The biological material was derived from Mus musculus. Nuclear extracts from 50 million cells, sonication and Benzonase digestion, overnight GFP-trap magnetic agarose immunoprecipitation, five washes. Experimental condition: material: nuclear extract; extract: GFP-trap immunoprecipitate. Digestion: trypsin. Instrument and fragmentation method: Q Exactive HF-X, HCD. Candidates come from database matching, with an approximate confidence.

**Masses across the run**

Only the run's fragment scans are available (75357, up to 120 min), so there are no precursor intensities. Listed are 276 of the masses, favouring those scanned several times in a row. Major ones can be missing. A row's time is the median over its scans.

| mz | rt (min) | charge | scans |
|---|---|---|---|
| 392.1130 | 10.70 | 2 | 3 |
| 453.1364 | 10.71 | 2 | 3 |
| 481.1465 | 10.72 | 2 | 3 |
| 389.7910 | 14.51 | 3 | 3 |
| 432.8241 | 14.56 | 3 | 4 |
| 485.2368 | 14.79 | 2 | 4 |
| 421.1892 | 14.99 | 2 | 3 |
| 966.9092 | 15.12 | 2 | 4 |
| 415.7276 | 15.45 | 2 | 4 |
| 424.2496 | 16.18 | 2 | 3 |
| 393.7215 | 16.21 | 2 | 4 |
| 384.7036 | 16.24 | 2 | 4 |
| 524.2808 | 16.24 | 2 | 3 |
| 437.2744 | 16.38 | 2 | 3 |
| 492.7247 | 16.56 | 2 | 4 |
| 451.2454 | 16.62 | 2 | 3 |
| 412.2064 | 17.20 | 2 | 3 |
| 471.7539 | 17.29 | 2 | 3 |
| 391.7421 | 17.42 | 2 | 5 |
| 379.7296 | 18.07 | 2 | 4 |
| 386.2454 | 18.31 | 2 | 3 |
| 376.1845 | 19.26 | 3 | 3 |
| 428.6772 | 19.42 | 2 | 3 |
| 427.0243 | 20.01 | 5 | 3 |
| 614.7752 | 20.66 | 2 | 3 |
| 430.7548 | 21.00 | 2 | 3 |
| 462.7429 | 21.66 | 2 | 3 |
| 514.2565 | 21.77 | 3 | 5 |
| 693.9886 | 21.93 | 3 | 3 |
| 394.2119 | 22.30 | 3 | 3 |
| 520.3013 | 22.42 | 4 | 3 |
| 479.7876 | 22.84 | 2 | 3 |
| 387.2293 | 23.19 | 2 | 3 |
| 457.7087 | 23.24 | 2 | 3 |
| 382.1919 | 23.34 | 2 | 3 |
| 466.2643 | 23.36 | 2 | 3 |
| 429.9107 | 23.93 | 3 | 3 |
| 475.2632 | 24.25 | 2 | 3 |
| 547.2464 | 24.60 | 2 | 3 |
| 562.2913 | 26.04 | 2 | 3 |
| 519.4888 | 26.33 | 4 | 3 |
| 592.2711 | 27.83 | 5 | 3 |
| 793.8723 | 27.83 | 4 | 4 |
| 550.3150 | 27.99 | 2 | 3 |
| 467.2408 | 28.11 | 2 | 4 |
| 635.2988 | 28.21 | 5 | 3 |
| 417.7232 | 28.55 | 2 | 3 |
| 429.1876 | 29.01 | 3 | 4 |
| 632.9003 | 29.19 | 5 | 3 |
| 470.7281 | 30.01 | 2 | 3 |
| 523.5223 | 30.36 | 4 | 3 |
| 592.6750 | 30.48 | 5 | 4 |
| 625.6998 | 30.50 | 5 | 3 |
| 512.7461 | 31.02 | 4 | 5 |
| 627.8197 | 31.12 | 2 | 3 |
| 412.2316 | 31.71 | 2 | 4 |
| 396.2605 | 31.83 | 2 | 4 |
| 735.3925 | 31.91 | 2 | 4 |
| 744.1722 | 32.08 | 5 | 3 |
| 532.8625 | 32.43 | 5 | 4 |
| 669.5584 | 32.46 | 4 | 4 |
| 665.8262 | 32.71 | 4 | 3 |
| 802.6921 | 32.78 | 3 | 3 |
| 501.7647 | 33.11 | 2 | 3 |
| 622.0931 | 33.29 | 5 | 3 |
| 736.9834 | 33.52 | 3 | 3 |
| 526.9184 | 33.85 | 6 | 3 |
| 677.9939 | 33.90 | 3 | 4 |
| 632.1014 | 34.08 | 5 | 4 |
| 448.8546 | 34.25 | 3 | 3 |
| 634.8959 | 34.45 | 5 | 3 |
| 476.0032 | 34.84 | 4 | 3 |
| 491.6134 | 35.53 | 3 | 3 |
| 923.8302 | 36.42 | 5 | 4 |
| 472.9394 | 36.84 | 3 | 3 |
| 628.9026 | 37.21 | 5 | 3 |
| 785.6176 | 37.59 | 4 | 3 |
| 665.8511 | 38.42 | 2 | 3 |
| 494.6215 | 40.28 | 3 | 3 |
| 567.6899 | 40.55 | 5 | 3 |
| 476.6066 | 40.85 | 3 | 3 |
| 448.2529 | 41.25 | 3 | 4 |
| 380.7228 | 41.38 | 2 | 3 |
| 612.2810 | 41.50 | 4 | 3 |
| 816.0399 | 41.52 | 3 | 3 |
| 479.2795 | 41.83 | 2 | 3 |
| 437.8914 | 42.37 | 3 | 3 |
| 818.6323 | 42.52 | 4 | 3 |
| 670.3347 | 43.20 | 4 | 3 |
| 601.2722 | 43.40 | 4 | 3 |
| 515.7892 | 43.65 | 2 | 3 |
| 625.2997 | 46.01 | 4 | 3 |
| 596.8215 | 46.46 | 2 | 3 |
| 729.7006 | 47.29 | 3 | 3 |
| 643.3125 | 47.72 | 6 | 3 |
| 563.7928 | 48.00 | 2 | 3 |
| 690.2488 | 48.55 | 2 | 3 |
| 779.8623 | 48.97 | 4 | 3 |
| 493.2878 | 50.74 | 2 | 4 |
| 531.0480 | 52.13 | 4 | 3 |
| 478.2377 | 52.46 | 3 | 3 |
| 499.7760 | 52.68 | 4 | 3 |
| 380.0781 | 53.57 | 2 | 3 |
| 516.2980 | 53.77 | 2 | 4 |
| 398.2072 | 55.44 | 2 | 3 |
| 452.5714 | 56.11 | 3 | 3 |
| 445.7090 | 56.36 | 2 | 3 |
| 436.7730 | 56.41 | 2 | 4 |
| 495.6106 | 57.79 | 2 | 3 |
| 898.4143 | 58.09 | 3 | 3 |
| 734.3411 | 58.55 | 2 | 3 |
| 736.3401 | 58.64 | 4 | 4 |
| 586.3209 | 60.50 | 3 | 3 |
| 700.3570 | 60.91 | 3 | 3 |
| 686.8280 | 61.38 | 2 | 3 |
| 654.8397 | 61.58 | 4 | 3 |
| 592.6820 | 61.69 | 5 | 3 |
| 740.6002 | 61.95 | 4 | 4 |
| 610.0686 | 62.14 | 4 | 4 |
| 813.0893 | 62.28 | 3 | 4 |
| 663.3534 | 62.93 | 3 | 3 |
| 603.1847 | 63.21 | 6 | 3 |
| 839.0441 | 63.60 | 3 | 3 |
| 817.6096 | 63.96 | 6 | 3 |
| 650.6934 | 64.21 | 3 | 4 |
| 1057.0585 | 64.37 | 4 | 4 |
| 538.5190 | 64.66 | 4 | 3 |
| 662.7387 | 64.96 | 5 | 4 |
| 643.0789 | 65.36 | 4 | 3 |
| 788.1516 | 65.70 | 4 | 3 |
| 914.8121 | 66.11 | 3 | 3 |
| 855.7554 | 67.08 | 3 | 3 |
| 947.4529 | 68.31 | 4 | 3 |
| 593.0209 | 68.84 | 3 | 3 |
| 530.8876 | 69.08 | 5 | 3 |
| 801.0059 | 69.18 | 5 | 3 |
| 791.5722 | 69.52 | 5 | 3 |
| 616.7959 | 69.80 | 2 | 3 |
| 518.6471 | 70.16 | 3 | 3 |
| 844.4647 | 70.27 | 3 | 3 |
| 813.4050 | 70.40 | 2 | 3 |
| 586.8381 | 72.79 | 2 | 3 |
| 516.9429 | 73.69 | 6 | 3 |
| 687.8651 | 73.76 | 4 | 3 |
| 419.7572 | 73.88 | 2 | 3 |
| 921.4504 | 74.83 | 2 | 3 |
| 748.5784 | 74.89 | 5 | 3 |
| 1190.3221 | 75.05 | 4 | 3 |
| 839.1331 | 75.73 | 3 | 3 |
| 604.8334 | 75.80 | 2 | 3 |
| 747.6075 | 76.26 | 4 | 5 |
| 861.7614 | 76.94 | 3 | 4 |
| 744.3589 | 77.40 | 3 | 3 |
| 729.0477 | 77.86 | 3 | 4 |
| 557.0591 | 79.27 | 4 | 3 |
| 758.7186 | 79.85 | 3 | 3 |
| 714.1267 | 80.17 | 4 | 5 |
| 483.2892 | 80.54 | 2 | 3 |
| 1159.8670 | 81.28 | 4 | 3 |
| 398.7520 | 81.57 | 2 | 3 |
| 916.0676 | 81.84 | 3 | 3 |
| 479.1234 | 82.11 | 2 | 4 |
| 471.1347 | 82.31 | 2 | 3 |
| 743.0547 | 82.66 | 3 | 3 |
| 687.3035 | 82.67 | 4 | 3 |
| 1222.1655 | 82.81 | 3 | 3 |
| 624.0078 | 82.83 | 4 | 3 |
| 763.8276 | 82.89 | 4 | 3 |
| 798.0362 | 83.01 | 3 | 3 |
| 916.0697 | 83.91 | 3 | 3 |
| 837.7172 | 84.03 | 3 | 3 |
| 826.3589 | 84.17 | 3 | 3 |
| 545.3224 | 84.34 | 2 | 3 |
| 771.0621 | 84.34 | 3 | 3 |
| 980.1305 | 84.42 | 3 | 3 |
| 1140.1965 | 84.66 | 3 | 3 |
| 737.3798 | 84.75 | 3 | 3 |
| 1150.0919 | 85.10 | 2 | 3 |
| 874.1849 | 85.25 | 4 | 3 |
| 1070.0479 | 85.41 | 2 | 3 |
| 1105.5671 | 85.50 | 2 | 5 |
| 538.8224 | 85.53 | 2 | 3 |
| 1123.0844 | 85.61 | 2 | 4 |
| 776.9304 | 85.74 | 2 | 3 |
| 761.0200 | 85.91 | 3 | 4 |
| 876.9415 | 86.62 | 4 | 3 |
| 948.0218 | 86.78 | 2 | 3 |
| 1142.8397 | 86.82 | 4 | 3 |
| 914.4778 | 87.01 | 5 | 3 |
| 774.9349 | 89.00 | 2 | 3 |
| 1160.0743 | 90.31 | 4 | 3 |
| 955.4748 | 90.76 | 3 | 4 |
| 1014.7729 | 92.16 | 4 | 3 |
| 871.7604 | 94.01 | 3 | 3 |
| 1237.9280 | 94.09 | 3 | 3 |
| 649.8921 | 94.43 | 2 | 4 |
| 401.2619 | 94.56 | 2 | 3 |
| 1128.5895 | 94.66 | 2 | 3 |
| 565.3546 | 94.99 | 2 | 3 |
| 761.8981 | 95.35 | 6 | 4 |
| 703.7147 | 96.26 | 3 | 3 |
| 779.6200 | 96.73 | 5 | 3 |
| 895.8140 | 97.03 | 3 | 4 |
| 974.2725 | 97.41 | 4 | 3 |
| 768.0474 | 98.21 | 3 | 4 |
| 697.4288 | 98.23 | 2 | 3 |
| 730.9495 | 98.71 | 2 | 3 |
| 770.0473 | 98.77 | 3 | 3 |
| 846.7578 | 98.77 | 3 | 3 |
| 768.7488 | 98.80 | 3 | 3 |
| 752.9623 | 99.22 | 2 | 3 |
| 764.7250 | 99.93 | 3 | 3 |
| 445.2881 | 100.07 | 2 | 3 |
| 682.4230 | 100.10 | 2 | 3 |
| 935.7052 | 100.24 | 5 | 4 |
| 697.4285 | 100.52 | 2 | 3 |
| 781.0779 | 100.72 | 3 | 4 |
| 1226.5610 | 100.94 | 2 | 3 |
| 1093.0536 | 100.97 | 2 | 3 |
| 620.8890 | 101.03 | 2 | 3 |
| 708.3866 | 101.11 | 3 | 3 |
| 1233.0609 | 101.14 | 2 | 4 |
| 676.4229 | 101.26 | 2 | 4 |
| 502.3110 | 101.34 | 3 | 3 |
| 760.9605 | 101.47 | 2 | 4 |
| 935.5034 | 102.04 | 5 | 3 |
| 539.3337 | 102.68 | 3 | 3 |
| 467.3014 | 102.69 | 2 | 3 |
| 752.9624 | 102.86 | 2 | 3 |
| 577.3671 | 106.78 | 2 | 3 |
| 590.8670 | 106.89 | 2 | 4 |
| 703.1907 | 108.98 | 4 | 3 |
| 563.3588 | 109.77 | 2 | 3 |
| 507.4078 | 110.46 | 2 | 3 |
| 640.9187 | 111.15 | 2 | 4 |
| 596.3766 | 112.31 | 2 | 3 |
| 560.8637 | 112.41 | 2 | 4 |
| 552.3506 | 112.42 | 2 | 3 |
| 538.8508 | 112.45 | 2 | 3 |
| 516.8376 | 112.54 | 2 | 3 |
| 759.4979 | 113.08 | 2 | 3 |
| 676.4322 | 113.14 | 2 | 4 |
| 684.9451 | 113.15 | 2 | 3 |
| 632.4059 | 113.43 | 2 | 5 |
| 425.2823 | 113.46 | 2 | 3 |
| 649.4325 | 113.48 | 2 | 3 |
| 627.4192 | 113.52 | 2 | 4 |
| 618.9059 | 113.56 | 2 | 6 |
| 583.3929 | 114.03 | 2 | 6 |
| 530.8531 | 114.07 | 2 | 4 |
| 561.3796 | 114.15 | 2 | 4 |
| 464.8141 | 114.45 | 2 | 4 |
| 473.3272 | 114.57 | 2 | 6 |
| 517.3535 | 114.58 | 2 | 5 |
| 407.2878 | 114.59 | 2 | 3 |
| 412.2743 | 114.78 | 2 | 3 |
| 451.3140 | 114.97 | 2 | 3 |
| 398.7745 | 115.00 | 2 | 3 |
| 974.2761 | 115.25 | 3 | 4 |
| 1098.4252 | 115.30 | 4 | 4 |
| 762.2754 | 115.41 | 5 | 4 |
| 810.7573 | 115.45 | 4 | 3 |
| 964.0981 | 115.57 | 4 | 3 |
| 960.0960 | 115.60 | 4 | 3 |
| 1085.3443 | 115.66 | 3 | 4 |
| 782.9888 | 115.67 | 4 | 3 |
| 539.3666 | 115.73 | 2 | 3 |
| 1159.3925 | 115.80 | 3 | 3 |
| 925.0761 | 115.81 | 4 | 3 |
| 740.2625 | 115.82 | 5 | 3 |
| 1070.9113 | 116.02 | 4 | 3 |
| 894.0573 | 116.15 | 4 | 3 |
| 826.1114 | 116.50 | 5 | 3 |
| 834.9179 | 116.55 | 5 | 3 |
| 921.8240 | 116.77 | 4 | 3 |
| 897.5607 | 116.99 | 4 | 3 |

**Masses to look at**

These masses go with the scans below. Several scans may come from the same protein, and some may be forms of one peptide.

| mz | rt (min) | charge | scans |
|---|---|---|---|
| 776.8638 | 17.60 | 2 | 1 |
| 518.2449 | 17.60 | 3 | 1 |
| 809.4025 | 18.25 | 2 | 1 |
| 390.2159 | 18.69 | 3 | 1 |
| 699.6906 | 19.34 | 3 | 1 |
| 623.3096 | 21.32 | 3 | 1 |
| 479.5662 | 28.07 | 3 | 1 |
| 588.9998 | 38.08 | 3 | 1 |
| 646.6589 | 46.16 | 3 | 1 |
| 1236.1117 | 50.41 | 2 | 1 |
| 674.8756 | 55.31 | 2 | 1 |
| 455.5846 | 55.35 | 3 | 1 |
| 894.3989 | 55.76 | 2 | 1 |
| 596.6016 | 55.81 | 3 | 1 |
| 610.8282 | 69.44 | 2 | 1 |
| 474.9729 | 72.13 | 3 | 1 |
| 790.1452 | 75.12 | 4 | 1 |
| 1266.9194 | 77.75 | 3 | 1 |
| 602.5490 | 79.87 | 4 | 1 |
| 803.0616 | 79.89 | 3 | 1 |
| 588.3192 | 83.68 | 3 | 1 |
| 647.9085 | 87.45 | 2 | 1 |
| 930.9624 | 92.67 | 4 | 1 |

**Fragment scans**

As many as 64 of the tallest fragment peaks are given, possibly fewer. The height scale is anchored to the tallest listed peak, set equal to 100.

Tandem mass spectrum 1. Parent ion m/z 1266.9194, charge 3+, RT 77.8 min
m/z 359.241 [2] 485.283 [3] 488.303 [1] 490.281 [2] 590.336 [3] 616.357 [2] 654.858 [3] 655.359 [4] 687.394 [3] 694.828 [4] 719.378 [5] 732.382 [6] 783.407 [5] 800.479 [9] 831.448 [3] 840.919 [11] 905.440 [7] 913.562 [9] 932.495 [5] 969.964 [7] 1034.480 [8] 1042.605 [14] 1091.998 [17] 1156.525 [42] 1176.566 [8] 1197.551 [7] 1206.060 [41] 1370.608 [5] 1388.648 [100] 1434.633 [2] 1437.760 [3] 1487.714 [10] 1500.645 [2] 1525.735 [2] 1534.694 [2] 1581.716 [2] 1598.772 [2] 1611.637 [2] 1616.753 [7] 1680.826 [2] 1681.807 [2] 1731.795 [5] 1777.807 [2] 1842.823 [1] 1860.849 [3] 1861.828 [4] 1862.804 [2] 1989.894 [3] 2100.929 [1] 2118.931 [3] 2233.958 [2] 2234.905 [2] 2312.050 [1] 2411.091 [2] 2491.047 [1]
Marked peaks: y3 +IAR (359.241) | y4 +M (490.281) | y6 +NQ (732.382) | y7 +V (831.448) | y8 +T (932.495) | y10 +DE (1176.566) | y12 +PD (1388.648) | y12^2 (694.828) | y13 +V (1487.714) | y14 +E (1616.753) | y15 +D (1731.795) | y16 +E (1860.849) | y17 +E (1989.894) | y18 +E (2118.931) | y19 +D (2233.958) | y21 +EQ (2491.047) | b4 (488.303) | b5 +Q (616.357) | b6 +A (687.394) | b7 +I (800.479) | b8 +L (913.562) | b9 +E (1042.605) | b10^2 +H (590.336) | b11^2 +E (654.858) | b12 +E (1437.760) | b12^2 (719.378) | b13^2 +Q (783.407) | b14 +D (1680.826) | b14^2 (840.919) | b15^2 +E (905.440) | b16^2 +E (969.964) | b17^2 +E (1034.480) | b18^2 +D (1091.998) | b19 +E (2312.050) | b19^2 (1156.525) | b20 +V (2411.091) | b20^2 (1206.060) | y16-H2O (1842.823) | y18-H2O (2100.929) | y30-NH3^2 (1777.807) | b20-NH3^2 (1197.551) | b11^2+i (655.359)
Peptide matches:
1. RAFLQAILEHEEQDEEEDEVPDDETVNQMIAR, probability 99%

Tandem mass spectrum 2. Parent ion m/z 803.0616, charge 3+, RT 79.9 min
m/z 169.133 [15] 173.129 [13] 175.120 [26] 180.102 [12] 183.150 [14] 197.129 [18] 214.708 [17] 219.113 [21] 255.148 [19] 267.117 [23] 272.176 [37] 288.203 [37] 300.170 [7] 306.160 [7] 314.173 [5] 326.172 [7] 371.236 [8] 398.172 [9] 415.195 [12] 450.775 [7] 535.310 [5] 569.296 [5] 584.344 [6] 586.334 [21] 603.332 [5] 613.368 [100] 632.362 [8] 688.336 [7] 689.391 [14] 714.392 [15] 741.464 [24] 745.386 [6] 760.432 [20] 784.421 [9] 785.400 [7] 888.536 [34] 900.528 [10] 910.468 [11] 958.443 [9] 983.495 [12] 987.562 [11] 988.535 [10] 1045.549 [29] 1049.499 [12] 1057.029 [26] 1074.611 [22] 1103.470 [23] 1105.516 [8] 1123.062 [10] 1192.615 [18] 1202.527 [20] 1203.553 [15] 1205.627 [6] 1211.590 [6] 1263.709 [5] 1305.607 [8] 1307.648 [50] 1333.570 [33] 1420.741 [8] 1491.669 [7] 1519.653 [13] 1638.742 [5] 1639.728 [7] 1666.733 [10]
Marked peaks: y1 +R (175.120) | y2 +L (288.203) | y5 +PVE (613.368) | y6 +K (741.464) | y6^2 (371.236) | y7 +F (888.536) | y8 +W (1074.611) | y9^2 +M (603.332) | y15^2 (983.495) | y16^2 +F (1057.029) | b8 (1103.470) | b9 +V (1202.527) | b10 +M (1333.570) | b11 +W (1519.653) | b12 +F (1666.733) | a2 (267.117) | PV-CO internal (169.133) | PV internal (197.129) | PVE internal (326.172)
Peptide matches:
1. YMFFNREDVMWFKPVELR, probability 99%

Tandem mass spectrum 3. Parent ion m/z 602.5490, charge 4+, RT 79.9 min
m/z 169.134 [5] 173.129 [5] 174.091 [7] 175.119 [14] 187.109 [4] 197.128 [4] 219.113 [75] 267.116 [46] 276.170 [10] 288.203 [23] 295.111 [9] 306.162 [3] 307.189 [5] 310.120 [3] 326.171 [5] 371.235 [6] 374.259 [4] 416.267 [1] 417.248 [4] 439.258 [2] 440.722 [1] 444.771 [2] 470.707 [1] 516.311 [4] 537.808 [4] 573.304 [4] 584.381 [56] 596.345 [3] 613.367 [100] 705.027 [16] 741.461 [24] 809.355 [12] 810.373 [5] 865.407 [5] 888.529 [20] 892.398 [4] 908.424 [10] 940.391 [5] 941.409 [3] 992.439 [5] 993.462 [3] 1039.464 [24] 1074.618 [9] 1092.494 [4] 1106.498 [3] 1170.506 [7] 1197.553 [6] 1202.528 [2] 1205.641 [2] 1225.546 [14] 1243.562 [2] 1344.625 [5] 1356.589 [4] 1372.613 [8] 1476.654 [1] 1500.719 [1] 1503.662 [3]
The same neutral mass as scan 2, at another charge and at about the same time. Recurring here: that scan's b9, y1, y2, y5, y6, y6^2, y7 and y8.
Marked peaks: y1 +R (175.119) | y2 +L (288.203) | y3 +E (417.248) | y4 +V (516.311) | y5 +P (613.367) | y5^2 (307.189) | y6 +K (741.461) | y6^2 (371.235) | y7 +F (888.529) | y7^2 (444.771) | y8 +W (1074.618) | y8^2 (537.808) | y9 +M (1205.641) | y16^3 (705.027) | b2 +YM (295.111) | b9 (1202.528) | y5-NH3 (596.345) | a2 (267.116) | PV-CO internal (169.134) | PV internal (197.128) | FK internal (276.170) | PVE internal (326.171) | PVEL internal (439.258)
Peptide matches:
1. YMFFNREDVMWFKPVELR, probability 99%

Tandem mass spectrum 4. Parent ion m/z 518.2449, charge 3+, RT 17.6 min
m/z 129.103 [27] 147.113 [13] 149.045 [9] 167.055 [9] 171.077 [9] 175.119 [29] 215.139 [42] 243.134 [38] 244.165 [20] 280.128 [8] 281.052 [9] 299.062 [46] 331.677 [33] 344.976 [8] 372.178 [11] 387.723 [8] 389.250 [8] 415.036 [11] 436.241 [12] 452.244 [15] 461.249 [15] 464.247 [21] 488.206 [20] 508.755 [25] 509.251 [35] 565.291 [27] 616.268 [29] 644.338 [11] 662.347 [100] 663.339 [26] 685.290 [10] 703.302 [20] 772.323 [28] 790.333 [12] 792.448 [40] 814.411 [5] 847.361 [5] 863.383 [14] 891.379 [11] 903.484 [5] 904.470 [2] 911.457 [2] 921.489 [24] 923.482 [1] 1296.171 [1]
Marked peaks: y1 +R (175.119) | y4 +TST (464.247) | y5 +T (565.291) | y6 +P (662.347) | y6^2 (331.677) | b4 (488.206) | b5^2 +A (280.128) | b6 +G (616.268) | b7 +S (703.302) | b8 +S (790.333) | b9 +T (891.379) | y6-H2O (644.338) | b7-H2O (685.290) | b8-H2O (772.323) | a9 (863.383)
Peptide matches:
1. RDSEAGSSTPTTSTR, probability 99%
Further peaks fit a co-eluting peptide: IEEVKSTTK, 2+, precursor 517.79. Ions: y1 (147.113) | b2 (243.134) | b3 (372.178) | y4 (436.241) | y7 (792.448) | y8 (921.489)

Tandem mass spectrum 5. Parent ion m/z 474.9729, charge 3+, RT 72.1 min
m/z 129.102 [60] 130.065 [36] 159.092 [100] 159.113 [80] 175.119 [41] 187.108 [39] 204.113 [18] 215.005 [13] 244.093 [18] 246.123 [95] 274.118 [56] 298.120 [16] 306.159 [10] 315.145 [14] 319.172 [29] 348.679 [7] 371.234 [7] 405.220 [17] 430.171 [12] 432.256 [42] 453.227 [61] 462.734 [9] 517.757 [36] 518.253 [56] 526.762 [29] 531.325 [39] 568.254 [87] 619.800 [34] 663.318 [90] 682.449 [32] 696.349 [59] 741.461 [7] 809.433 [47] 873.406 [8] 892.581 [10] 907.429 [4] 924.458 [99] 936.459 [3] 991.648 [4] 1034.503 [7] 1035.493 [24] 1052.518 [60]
Marked peaks: y1 +R (175.119) | y3 +GS (319.172) | y4 +I (432.256) | y5 +V (531.325) | y7 +PL (741.461) | y7^2 (371.234) | b6 (682.449) | b8 +PL (892.581) | b9 +V (991.648)
Peptide matches:
1. KVILDLPLVIGSR, probability 90%
Further peaks fit a co-eluting peptide: VSWQDLKDFMR, 3+, precursor 475.57. Ions: b2 (187.108) | y2 (306.159) | y3 (453.227) | y4 (568.254) | y5 (696.349) | y6 (809.433) | y7 (924.458) | y8 (1052.518)

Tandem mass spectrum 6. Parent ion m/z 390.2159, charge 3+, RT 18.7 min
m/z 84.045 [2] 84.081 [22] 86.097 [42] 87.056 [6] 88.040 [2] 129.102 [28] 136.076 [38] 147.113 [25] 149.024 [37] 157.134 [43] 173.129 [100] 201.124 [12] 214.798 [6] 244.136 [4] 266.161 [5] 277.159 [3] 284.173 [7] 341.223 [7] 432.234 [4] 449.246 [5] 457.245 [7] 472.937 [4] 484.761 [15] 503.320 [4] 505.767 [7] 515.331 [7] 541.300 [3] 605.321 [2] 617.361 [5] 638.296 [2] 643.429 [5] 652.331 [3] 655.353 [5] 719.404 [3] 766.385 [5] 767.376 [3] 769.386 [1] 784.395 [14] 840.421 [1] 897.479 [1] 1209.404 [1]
Marked peaks: y1 +K (147.113) | y2 +H (284.173) | y5 +NKE (655.353) | y6 +E (784.395) | y7 +I (897.479) | y7^2 (449.246) | y8^2 +A (484.761) | b2 +SI (201.124) | y1-H2O (129.102) | y2-H2O (266.161) | y6-H2O (766.385) | y6-NH3 (767.376) | a2 (173.129) | E-H2O immonium (84.045) | K-NH3 immonium (84.081) | L/I immonium (86.097) | N immonium (87.056)
Peptide matches:
1. SIAIENKEHK, probability 99%

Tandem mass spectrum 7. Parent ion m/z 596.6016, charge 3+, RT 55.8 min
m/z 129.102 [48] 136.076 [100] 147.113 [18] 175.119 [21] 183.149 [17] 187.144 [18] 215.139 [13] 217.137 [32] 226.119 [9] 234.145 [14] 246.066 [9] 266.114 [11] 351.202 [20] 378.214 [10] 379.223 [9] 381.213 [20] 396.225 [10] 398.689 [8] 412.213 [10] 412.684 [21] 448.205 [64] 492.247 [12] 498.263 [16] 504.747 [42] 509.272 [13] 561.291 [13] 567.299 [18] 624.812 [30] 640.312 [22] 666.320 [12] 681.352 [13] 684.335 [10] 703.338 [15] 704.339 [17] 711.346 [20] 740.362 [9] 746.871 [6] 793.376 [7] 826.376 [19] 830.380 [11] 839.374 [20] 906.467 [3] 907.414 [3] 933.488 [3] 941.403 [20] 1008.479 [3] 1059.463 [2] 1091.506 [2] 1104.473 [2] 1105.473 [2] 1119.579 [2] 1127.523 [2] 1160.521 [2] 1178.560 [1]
Marked peaks: y1 +K (147.113) | y2 +S (234.145) | y3 +F (381.213) | y4 +Q (509.272) | y5 +M (640.312) | y6 +A (711.346) | y7 +D (826.376) | y8 +D (941.403) | y9 +Y (1104.473) | b4 (396.225) | b7 +SSN (684.335) | y1-H2O (129.102) | y4-NH3 (492.247) | b3-NH3 (266.114) | b4-H2O (378.214) | b7-H2O (666.320) | Y immonium (136.076) | y9+i (1105.473)
Peptide matches:
1. QGPISSNYDDAMQFSK, probability 98%

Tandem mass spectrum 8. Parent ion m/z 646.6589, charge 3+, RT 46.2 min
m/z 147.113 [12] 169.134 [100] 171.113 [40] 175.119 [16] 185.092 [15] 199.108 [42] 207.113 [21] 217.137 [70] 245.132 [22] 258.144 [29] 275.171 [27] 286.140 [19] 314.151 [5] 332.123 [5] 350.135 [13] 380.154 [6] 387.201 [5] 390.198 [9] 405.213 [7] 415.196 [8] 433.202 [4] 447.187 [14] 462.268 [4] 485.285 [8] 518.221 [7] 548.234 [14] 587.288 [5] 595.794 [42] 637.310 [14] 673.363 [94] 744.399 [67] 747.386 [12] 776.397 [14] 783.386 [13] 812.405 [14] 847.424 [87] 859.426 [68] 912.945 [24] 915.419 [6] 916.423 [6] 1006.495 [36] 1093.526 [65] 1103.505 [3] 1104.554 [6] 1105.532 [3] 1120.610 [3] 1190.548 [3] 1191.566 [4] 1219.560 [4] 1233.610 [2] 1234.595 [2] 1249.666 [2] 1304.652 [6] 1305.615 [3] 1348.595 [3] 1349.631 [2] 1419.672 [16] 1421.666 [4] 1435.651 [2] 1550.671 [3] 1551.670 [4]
Marked peaks: y1 +K (147.113) | y2 +Q (275.171) | y3 +D (390.198) | y12^2 (747.386) | y14^2 +AE (847.424) | y15^2 +M (912.945) | b2 +LM (245.132) | y2-NH3 (258.144) | a2 (217.137) | EGY-H2O internal (332.123) | EGY internal (350.135)
Peptide matches:
1. LMAEDEEGYRKLIDQK, probability 90%
Further peaks fit a co-eluting peptide: TPSFDAPNSLSR, 2+, precursor 646.32. Ions: y1 (175.119) | b2 (199.108) | b3 (286.140) | y4 (462.268) | b5 (548.234) | y6 (673.363) | y7 (744.399) | y8 (859.426) | y9 (1006.495) | y10 (1093.526)

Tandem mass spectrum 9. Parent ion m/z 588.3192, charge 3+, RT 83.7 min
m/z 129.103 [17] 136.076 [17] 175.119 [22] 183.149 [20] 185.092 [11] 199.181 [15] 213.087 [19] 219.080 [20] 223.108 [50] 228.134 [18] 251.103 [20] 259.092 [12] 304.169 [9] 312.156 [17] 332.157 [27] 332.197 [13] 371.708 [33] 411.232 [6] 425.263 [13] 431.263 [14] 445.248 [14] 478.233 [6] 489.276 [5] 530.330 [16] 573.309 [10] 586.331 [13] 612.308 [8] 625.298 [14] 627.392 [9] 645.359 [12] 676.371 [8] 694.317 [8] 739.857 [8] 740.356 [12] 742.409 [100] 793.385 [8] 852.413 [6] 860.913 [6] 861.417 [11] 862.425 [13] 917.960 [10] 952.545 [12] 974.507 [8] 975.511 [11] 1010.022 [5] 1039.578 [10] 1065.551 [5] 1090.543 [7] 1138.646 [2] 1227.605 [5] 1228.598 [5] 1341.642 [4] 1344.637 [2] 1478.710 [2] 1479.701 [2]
Marked peaks: y3 +GQK (332.197) | y4 +V (431.263) | y5 +V (530.330) | y6 +D (645.359) | y7 +P (742.409) | y7^2 (371.708) | y9 +PL (952.545) | y10 +S (1039.578) | y11 +V (1138.646) | b2 +SY (251.103) | b4 +LN (478.233) | b5 +F (625.298) | y1-H2O (129.103) | b7-H2O (793.385) | a2 (223.108) | SP internal (185.092) | PD internal (213.087) | LN internal (228.134) | PDV internal (312.156) | Y immonium (136.076)
Peptide matches:
1. SYLNFVSPLPDVVGQK, probability 99%
Further peaks fit a co-eluting peptide: M(ox)ALIQMGSVEEAVQALIELHNHDLGENHHLR, 6+, precursor 587.63. Ions: y1 (175.119) | b2 (219.080) | y3 (425.263) | b4 (445.248) | b5 (573.309) | y7 (862.425) | y8 (975.511) | y9 (1090.543) | y10 (1227.605) | y11 (1341.642)

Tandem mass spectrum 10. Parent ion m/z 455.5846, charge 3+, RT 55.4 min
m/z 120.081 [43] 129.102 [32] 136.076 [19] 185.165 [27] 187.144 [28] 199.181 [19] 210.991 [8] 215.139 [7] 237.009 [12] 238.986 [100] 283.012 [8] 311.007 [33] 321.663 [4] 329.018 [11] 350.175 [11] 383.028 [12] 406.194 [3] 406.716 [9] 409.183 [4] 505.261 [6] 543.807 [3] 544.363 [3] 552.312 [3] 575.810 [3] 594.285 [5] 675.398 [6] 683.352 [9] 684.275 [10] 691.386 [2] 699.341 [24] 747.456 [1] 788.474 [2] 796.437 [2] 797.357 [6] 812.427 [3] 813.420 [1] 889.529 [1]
Marked peaks: y4 (544.363) | y5 +M (675.398) | y6 +I (788.474) | y7 +T (889.529) | y9^2 +M(ox)N (575.810) | b2 +TL (215.139) | y1-H2O (129.102) | y9-CH4SO^2 (543.807) | a2 (187.144)
Peptide matches:
1. TLM(ox)NTIMQLRK, probability 90%

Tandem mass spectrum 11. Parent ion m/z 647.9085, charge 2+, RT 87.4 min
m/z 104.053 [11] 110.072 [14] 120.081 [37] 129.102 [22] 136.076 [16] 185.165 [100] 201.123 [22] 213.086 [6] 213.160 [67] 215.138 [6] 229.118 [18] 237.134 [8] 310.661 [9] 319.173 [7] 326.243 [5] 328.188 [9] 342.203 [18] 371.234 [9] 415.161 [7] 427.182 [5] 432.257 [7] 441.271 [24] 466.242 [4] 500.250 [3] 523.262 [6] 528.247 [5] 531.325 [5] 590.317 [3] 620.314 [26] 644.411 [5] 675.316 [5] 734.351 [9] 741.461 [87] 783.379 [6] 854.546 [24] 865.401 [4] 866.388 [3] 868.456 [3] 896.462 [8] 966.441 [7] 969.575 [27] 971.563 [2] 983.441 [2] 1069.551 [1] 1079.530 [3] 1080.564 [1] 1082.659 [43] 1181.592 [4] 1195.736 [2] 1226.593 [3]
Compared with scan 5, the neutral mass is about 128.09 Da lighter. Shared peaks include that scan's y3, y4, y5, y7 and y7^2.
Marked peaks: y3 +GSR (319.173) | y4 +I (432.257) | y5 +V (531.325) | y6 +L (644.411) | y7 +P (741.461) | y7^2 (371.234) | y8 +L (854.546) | y9 +D (969.575) | y10 +L (1082.659) | y11 +I (1195.736) | b2 +VI (213.160) | b3 +L (326.243) | b4 +D (441.271) | a2 (185.165) | LD-CO internal (201.123) | LD internal (229.118) | ILD internal (342.203)
Peptide matches:
1. VILDLPLVIGSR, probability 99%

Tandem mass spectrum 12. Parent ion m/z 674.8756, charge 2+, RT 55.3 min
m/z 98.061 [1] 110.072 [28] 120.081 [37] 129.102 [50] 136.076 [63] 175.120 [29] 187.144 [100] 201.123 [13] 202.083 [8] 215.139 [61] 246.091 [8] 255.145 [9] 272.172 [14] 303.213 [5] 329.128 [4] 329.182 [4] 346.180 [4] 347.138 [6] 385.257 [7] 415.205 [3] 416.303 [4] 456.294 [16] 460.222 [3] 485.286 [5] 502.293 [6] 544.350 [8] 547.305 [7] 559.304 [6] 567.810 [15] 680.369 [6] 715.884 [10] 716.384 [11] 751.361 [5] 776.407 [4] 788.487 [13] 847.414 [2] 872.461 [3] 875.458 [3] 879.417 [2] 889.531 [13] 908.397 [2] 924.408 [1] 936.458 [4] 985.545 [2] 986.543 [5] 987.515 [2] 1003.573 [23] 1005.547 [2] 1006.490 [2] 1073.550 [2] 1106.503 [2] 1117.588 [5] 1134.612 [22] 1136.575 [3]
Relative to scan 10, the neutral mass is about 16.00 Da lighter. Recurring here: scan 10's b2, y4, y6 and y7. Moved by the same mass, divided by the ion's charge: that scan's y9^2 to 567.810.
Marked peaks: y2 +RK (303.213) | y3 +L (416.303) | y4 +Q (544.350) | y6 +IM (788.487) | y7 +T (889.531) | y8 +N (1003.573) | y8^2 (502.293) | y9 +M (1134.612) | y9^2 (567.810) | b2 +TL (215.139) | b3 +M (346.180) | b4 +N (460.222) | y1-H2O (129.102) | y8-NH3 (986.543) | y9-NH3 (1117.588) | y9-NH3^2 (559.304) | a2 (187.144) | MN internal (246.091) | MNT-H2O internal (329.128) | NTI internal (329.182) | MNT internal (347.138)
Peptide matches:
1. TLMNTIMQLRK, probability 99%

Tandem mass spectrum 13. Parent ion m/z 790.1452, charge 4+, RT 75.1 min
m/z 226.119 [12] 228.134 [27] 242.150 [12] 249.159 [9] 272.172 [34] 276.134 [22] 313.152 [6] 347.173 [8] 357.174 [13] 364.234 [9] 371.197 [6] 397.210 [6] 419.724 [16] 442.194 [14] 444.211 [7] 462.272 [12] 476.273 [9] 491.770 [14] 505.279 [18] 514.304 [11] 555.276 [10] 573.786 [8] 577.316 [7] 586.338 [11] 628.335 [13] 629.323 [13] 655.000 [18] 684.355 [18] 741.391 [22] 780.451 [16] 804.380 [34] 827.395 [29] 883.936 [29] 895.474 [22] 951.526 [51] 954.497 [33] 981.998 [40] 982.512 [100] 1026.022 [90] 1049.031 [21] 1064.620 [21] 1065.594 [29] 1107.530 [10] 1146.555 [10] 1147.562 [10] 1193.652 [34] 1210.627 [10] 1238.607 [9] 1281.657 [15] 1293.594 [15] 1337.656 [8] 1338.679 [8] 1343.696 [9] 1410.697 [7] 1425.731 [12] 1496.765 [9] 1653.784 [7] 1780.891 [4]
Marked peaks: y2 +PR (272.172) | y4 +IE (514.304) | y5 +D (629.323) | y8^2 +PQK (491.770) | y10 +ID (1210.627) | y11 +Q (1338.679) | y12 +S (1425.731) | y13 +A (1496.765) | y18^2 (1026.022) | y18^3 (684.355) | b2 +NL (228.134) | b3 +E (357.174) | b4 +S (444.211) | b10 (1107.530) | PSQ internal (313.152) | PSQE internal (442.194) | PSQEL internal (555.276)
Peptide matches:
1. NLESSTSFQIPSQELASQIDPQKDIEPR, probability 90%

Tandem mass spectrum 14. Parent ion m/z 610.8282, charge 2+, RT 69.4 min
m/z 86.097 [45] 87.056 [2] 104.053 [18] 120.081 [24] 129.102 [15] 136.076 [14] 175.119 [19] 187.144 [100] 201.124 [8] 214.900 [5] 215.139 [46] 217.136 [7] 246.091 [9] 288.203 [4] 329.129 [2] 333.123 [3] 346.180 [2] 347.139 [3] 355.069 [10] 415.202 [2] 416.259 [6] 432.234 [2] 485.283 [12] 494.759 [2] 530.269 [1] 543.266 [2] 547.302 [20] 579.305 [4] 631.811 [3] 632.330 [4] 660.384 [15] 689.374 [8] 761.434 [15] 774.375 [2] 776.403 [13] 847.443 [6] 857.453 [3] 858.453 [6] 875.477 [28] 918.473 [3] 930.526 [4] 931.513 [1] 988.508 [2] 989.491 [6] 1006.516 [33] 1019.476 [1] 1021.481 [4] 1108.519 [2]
Compared with scan 12, the neutral mass is about 128.09 Da lighter. Shared peaks include that scan's b2 and b3. Shifted by that mass: scan 12's y2 to 175.119 (y1 here), y3 to 288.203 (y2 here), y4 to 416.259 (y3 here), y6 to 660.384 (y5 here), y7 to 761.434 (y6 here).
Marked peaks: y1 +R (175.119) | y2 +L (288.203) | y3 +Q (416.259) | y4 +M (547.302) | y5 +I (660.384) | y6 +T (761.434) | y7 +N (875.477) | y8 +M (1006.516) | b2 +TL (215.139) | b3 +M (346.180) | y7-NH3 (858.453) | y8-H2O (988.508) | y8-NH3 (989.491) | y8-H2O^2 (494.759) | a2 (187.144) | MN internal (246.091) | MNT-H2O internal (329.129) | MNT internal (347.139) | L/I immonium (86.097) | N immonium (87.056) | M immonium (104.053)
Peptide matches:
1. TLMNTIMQLR, probability 99%

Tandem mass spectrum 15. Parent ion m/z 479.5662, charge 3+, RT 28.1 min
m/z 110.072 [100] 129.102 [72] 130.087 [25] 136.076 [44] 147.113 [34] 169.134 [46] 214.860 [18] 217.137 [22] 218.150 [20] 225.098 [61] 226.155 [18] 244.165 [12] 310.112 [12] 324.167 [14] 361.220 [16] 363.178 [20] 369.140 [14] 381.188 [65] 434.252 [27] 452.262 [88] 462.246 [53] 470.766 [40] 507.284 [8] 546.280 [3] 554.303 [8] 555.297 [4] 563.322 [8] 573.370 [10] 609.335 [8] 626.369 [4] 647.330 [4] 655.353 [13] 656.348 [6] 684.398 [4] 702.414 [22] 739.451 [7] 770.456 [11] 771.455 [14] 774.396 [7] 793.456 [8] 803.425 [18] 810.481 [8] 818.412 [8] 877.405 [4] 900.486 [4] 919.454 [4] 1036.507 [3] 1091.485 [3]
Marked peaks: y1 +K (147.113) | y2 +A (218.150) | y6 (554.303) | y7 +T (655.353) | y8 +Y (818.412) | y9 +T (919.454) | b10 (1091.485) | y1-H2O (129.102) | y1-NH3 (130.087) | a2 (217.137) | TAHA internal (381.188) | H immonium (110.072) | Y immonium (136.076)
Peptide matches:
1. LMTGDTYTAHAGAK, probability 99%

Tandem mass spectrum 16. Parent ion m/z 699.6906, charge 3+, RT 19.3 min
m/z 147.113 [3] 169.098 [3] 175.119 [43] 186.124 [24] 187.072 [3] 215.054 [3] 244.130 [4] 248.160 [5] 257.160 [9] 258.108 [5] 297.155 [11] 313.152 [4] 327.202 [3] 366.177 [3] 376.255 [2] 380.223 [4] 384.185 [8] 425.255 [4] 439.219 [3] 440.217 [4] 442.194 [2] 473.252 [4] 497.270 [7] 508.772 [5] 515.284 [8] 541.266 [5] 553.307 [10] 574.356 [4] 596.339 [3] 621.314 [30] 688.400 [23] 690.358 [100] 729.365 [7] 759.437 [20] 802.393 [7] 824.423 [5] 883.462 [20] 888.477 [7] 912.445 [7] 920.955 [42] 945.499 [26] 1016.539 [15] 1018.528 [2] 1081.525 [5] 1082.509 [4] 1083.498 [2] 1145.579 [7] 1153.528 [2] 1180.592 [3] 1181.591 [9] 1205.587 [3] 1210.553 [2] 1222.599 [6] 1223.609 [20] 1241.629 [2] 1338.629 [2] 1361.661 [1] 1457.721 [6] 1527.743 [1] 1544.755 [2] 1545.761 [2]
Marked peaks: y1 +K (147.113) | y2 +T (248.160) | y3 +K (376.255) | y5 +PT (574.356) | y7 +GG (688.400) | y8 +A (759.437) | y8^2 (380.223) | y9 +E (888.477) | y10 +G (945.499) | y10^2 (473.252) | y11 +A (1016.539) | y11^2 (508.772) | y12 +E (1145.579) | y15 +PSQ (1457.721) | y15^2 (729.365) | y16 +S (1544.755) | y19^2 +PAQ (920.955) | b3 +AGK (257.160) | b5 +PA (425.255) | b6 +Q (553.307) | b9 +SPS (824.423) | b11 +QE (1081.525) | b11^2 (541.266) | b14 +AGE (1338.629) | y19-NH3^2 (912.445) | b4-NH3^2 (169.098) | EAG internal (258.108) | PAQ internal (297.155) | QSP internal (313.152) | PTK internal (327.202) | PAQS internal (384.185) | PSQE internal (442.194) | y16+i (1545.761)
Peptide matches:
1. AGKPAQSPSQEAGEAGGPTKTK, probability 99%

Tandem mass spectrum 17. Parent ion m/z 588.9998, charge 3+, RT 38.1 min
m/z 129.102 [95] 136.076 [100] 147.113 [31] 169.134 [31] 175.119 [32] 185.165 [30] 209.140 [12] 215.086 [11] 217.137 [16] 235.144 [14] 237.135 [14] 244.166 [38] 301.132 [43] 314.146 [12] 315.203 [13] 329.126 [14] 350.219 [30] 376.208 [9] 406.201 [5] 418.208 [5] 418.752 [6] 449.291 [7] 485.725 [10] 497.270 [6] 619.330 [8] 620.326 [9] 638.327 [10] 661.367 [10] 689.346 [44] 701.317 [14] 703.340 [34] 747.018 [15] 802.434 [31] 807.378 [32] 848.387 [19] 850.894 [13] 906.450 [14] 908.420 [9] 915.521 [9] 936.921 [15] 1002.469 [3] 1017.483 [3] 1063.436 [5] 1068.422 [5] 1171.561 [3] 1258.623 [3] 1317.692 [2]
Marked peaks: y1 +K (147.113) | y2 +P (244.166) | y3 +A (315.203) | y7 (689.346) | y8 +L (802.434) | y9 +I (915.521) | b3 +VIH (350.219) | b4 +V (449.291) | y1-H2O (129.102) | a2 (185.165)
Peptide matches:
1. VIHVESGKILTGTDAPK, probability 99%

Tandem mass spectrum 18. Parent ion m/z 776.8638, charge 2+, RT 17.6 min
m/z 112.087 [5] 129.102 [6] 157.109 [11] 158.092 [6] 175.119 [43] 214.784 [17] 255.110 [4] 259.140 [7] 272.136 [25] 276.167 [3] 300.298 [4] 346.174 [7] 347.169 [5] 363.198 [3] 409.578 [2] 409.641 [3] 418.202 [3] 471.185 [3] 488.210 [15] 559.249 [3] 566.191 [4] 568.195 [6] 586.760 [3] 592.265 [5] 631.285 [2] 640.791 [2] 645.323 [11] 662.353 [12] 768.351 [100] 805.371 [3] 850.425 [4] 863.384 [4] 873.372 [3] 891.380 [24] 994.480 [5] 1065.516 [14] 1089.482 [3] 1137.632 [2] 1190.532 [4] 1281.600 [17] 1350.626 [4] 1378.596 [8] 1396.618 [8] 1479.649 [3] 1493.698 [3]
The same neutral mass as scan 4, in a different charge state and at about the same time. Shared peaks include scan 4's b4, b9, y1 and y6.
Marked peaks: y1 +R (175.119) | y2 +T (276.167) | y3 +S (363.198) | y6 +PTT (662.353) | y8 +ST (850.425) | y10 +GS (994.480) | y11 +A (1065.516) | y13 +SE (1281.600) | y14 +D (1396.618) | b2 +RD (272.136) | b4 +SE (488.210) | b5 +A (559.249) | b9 (891.380) | b11 +PT (1089.482) | b12 +T (1190.532) | b14 +ST (1378.596) | y1-H2O (157.109) | y1-NH3 (158.092) | y2-NH3 (259.140) | y3-NH3 (346.174) | y6-NH3 (645.323) | b2-NH3 (255.110) | b4-NH3 (471.185) | b9-H2O (873.372) | b12-H2O^2 (586.760) | a9 (863.384) | parent-NH3^2 (768.351) | R-NH3 immonium (112.087)
Peptide matches:
1. RDSEAGSSTPTTSTR, probability 99%

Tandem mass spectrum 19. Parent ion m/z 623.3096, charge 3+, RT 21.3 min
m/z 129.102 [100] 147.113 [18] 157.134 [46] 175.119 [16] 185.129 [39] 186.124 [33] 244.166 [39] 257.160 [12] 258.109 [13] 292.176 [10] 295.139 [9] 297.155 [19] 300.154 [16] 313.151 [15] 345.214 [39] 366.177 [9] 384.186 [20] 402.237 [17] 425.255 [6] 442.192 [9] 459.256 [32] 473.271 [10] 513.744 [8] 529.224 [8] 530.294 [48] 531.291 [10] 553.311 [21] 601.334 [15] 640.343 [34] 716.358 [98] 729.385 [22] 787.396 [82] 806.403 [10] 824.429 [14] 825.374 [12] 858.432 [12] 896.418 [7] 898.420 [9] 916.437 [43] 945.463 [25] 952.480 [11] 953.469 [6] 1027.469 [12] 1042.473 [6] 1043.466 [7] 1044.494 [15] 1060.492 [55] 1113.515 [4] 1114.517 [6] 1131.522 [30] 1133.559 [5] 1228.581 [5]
Relative to scan 16, this peptide measures about 229.14 Da lighter. The peaks in common include scan 16's b3, b5, b6, b9 and y1. Shifted by that mass: scan 16's y5 to 345.214 (y3 here), y7 to 459.256 (y5 here), y8 to 530.294 (y6 here), y10 to 716.358 (y8 here), y11 to 787.396 (y9 here).
Marked peaks: y1 +K (147.113) | y3 +PT (345.214) | y4 +G (402.237) | y5 +G (459.256) | y6 +A (530.294) | y8 +GE (716.358) | y9 +A (787.396) | y10 +E (916.437) | y11 +Q (1044.494) | y12 +S (1131.522) | y13 +P (1228.581) | b3 +AGK (257.160) | b5 +PA (425.255) | b6 +Q (553.311) | b7 +S (640.343) | b9 +PS (824.429) | b10 +Q (952.480) | y1-H2O (129.102) | y10-H2O (898.420) | y11-NH3 (1027.469) | y11-H2O^2 (513.744) | y12-H2O (1113.515) | GK internal (186.124) | QE internal (258.109) | QSP-H2O internal (295.139) | PAQ internal (297.155) | QSP internal (313.151) | PAQS internal (384.186) | PSQE internal (442.192)
Peptide matches:
1. AGKPAQSPSQEAGEAGGPTK, probability 99%
Further peaks fit a co-eluting peptide: LADSEQQQTPK, 2+, precursor 622.81. Ions: b2 (185.129) | y2 (244.166) | b3 (300.154) | y4 (473.271) | y5 (601.334) | y6 (729.385) | y7 (858.432) | y8 (945.463) | y9 (1060.492)

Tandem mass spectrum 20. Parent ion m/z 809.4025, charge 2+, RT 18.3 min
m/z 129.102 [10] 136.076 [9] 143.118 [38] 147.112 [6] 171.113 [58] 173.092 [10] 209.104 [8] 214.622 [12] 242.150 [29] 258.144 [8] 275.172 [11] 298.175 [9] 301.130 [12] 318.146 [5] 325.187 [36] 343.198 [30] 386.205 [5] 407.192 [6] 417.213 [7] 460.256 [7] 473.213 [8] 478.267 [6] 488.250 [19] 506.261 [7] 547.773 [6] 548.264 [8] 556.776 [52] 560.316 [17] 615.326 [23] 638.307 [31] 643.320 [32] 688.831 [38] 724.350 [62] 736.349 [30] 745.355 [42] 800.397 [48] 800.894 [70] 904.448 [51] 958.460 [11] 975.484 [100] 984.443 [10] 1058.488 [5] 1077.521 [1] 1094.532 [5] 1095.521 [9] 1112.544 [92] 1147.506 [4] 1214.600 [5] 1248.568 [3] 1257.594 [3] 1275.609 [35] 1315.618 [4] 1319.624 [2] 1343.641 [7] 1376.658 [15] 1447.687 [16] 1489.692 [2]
Marked peaks: y1 +K (147.112) | y2 +Q (275.172) | y4 +RE (560.316) | y7 +NTE (904.448) | y8 +A (975.484) | y8^2 (488.250) | y9 +H (1112.544) | y9^2 (556.776) | y10 +Y (1275.609) | y10^2 (638.307) | y11 +T (1376.658) | y11^2 (688.831) | y12 +A (1447.687) | y12^2 (724.350) | b2 +AV (171.113) | b3 +A (242.150) | b4 +T (343.198) | b5 +Y (506.261) | b6 +H (643.320) | b10 (1058.488) | b11 +R (1214.600) | b12 +E (1343.641) | b13^2 +Q (736.349) | y1-H2O (129.102) | y2-NH3 (258.144) | y3-H2O (386.205) | y8-NH3 (958.460) | y9-H2O (1094.532) | y9-NH3 (1095.521) | y9-H2O^2 (547.773) | y9-NH3^2 (548.264) | y10-H2O (1257.594) | b4-H2O (325.187) | a2 (143.118) | a5 (478.267) | a6 (615.326) | parent-H2O^2 (800.397) | parent-NH3^2 (800.894) | AT internal (173.092) | HA internal (209.104) | YH internal (301.130) | ATYH internal (473.213) | Y immonium (136.076)
Peptide matches:
1. AVATYHANTEREQK, probability 99%

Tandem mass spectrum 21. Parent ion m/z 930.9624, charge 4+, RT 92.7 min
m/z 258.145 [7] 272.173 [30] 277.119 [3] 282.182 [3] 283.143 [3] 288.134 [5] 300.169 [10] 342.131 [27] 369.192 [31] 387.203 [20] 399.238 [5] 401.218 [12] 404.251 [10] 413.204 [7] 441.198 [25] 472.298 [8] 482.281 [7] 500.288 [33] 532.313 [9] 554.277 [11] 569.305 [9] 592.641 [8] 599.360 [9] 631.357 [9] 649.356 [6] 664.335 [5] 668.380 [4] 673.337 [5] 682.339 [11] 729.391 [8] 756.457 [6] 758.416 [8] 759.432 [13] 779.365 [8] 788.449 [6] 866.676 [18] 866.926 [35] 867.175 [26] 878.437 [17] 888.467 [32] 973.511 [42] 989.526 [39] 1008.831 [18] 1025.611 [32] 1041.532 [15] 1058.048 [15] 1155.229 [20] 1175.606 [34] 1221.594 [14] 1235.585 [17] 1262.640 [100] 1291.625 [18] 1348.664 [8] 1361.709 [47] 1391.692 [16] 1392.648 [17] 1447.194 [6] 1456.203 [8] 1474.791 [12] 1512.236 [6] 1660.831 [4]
Marked peaks: y2 +PR (272.173) | y3 +E (401.218) | y6 +NLT (729.391) | y8 +PF (973.511) | y11^2 +KED (673.337) | y22^2 (1291.625) | y24^2 +SI (1391.692) | y26^2 +LQ (1512.236) | y27^3 +V (1041.532) | y30^3 +PDE (1155.229) | y30^4 (866.676) | b3 +SGI (258.145) | b24^3 (878.437) | b30^2 (1660.831) | y11-H2O^2 (664.335) | y25-NH3^2 (1447.194) | PDE internal (342.131) | PDEV internal (441.198) | PDEVLQ internal (682.339) | y30^4+i (866.926) | y30^4+2i (867.175)
Peptide matches:
1. SGIPDEVLQSILDQYSGKSETQKEDPFNLTEPR, probability 90%

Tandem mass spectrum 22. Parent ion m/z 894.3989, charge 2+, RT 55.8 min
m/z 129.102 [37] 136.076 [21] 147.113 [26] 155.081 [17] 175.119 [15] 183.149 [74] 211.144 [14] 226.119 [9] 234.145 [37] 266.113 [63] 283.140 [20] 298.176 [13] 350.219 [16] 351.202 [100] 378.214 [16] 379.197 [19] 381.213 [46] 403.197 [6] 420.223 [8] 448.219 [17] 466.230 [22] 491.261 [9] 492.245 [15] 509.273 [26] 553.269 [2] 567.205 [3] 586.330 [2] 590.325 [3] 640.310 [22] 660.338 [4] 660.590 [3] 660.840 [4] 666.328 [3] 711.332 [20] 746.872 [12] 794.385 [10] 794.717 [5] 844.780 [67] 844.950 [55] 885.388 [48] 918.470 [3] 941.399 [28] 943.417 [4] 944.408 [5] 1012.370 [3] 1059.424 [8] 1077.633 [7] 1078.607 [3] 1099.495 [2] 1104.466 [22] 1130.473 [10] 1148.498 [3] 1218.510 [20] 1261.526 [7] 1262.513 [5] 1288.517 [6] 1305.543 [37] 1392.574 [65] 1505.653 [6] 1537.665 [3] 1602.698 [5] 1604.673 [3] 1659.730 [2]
The same neutral mass as scan 7, at another charge and at about the same time. Shared peaks include scan 7's y1, y2, y3, y4, y5, y8 and y9.
Marked peaks: y1 +K (147.113) | y2 +S (234.145) | y3 +F (381.213) | y4 +Q (509.273) | y5 +M (640.310) | y8 +DDA (941.399) | y9 +Y (1104.466) | y10 +N (1218.510) | y11 +S (1305.543) | y12 +S (1392.574) | y13 +I (1505.653) | y14 +P (1602.698) | y15 +G (1659.730) | b3 +QGP (283.140) | y1-H2O (129.102) | y4-H2O (491.261) | y4-NH3 (492.245) | y11-NH3 (1288.517) | b3-NH3 (266.113) | b4-H2O (378.214) | b4-NH3 (379.197) | b5-NH3 (466.230) | b9-H2O (944.408) | b11-H2O (1130.473) | b12-H2O (1261.526) | parent-H2O^2 (885.388) | GP internal (155.081) | PI-CO internal (183.149) | PI internal (211.144) | PIS internal (298.176) | Y immonium (136.076)
Peptide matches:
1. QGPISSNYDDAMQFSK, probability 99%

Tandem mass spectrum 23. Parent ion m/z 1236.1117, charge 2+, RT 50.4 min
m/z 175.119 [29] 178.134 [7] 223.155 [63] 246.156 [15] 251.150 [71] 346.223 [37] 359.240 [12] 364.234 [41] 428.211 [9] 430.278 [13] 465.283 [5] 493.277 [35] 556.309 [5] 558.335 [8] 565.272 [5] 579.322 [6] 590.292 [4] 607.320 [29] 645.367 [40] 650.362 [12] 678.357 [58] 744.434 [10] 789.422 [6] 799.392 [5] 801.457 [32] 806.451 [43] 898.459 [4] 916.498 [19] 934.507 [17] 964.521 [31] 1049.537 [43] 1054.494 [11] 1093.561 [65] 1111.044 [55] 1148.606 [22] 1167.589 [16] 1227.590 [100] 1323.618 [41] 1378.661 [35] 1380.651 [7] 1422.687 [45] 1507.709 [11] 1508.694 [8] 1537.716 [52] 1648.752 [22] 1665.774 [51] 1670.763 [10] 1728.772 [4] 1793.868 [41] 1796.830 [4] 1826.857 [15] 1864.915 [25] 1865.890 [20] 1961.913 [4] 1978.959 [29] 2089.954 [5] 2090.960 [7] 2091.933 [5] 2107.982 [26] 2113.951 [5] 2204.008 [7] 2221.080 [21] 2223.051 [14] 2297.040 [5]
Marked peaks: y1 +R (175.119) | y2 +A (246.156) | y3 +L (359.240) | y4 +A (430.278) | y5 +Q (558.335) | y6 +S (645.367) | y7 +V (744.434) | y8 +G (801.457) | y9 +Y (964.521) | y10 +E (1093.561) | y12 +DD (1323.618) | y13 +V (1422.687) | y14 +D (1537.716) | y15 +Q (1665.774) | y16 +K (1793.868) | y17 +A (1864.915) | y18 +N (1978.959) | y19 +E (2107.982) | y19^2 (1054.494) | y20 +I (2221.080) | y20^2 (1111.044) | y21^2 +I (1167.589) | b2 +HI (251.150) | b3 +I (364.234) | b4 +E (493.277) | b5 +N (607.320) | b6 +A (678.357) | b7 +K (806.451) | b8 +Q (934.507) | b9 +D (1049.537) | b10 +V (1148.606) | b12 +DD (1378.661) | b13 +E (1507.709) | b14 +Y (1670.763) | b16 +GV (1826.857) | y15-NH3 (1648.752) | y18-NH3 (1961.913) | y19-NH3 (2090.960) | b3-H2O (346.223) | b5-NH3 (590.292) | b7-NH3 (789.422) | b8-H2O (916.498) | a2 (223.155) | a4 (465.283) | a5 (579.322) | a6 (650.362) | parent-NH3^2 (1227.590) | IENA internal (428.211)
Peptide matches:
1. HIIENAKQDVDDEYGVSQALAR, probability 99%

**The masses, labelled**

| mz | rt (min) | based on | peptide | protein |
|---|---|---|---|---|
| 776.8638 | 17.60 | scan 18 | RDSEAGSSTPTTSTR | Smarca4 |
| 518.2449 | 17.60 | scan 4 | RDSEAGSSTPTTSTR | Smarca4 |
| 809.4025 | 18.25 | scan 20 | AVATYHANTEREQK | Smarca4 |
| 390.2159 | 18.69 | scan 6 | SIAIENKEHK | Znf281 |
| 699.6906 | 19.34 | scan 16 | AGKPAQSPSQEAGEAGGPTKTK | Abl1 |
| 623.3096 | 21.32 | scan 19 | AGKPAQSPSQEAGEAGGPTK | Abl1 |
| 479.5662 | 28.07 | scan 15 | LMTGDTYTAHAGAK | Abl1 (or a close relative) |
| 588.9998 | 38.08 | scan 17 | VIHVESGKILTGTDAPK | Smarca4 |
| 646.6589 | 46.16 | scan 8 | LMAEDEEGYRKLIDQK | Smarca4 (or a close relative) |
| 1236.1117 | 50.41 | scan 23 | HIIENAKQDVDDEYGVSQALAR | Smarca4 |
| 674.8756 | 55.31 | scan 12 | TLMNTIMQLRK | Smarca4 (or a close relative) |
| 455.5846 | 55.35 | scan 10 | TLM(ox)NTIMQLRK | Smarca4 (or a close relative) |
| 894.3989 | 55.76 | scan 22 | QGPISSNYDDAMQFSK | Znf281 |
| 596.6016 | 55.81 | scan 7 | QGPISSNYDDAMQFSK | Znf281 |
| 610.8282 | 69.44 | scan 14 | TLMNTIMQLR | Smarca4 (or a close relative) |
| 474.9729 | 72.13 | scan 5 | KVILDLPLVIGSR | Txnip |
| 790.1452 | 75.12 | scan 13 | NLESSTSFQIPSQELASQIDPQKDIEPR | Znf281 |
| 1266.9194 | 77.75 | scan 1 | RAFLQAILEHEEQDEEEDEVPDDETVNQMIAR | Smarca4 |
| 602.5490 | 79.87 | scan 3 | YMFFNREDVMWFKPVELR | Tsr1 |
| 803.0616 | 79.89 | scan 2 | YMFFNREDVMWFKPVELR | Tsr1 |
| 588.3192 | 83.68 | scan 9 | SYLNFVSPLPDVVGQK | Znf281 |
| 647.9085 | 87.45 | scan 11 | VILDLPLVIGSR | Txnip |
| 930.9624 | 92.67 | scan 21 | SGIPDEVLQSILDQYSGKSETQKEDPFNLTEPR | Znf281 |

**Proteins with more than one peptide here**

- Scans 1, 4, 8, 10, 12, 14, 17, 18, 20 and 23: 8 peptides of SWI/SNF-related matrix-associated actin-dependent regulator of chromatin subfamily A member 4 (Smarca4, Q3TKT4). These scans cover residues 503-516, 530-545, 619-635, 705-726, 1034-1044, 1244-1275 and 1382-1396 of its 1613 residues. 3 of the peptides could also come from a close relative.
- Scans 5 and 11: 2 peptides of Thioredoxin-interacting protein (Txnip, Q8BG60). These scans cover residues 288-300 of its 397 residues.
- Scans 6, 7, 9, 13, 21 and 22: 5 peptides of Zinc finger protein 281 (Znf281, Q99LI5). These scans cover residues 407-416, 475-490, 521-536, 597-629 and 794-821 of its 893 residues.
- Scans 15, 16 and 19: 3 peptides of Tyrosine-protein kinase ABL1 (Abl1, P00520). These scans cover residues 387-400 and 903-924 of its 1123 residues. 1 of the peptides could also come from a close relative.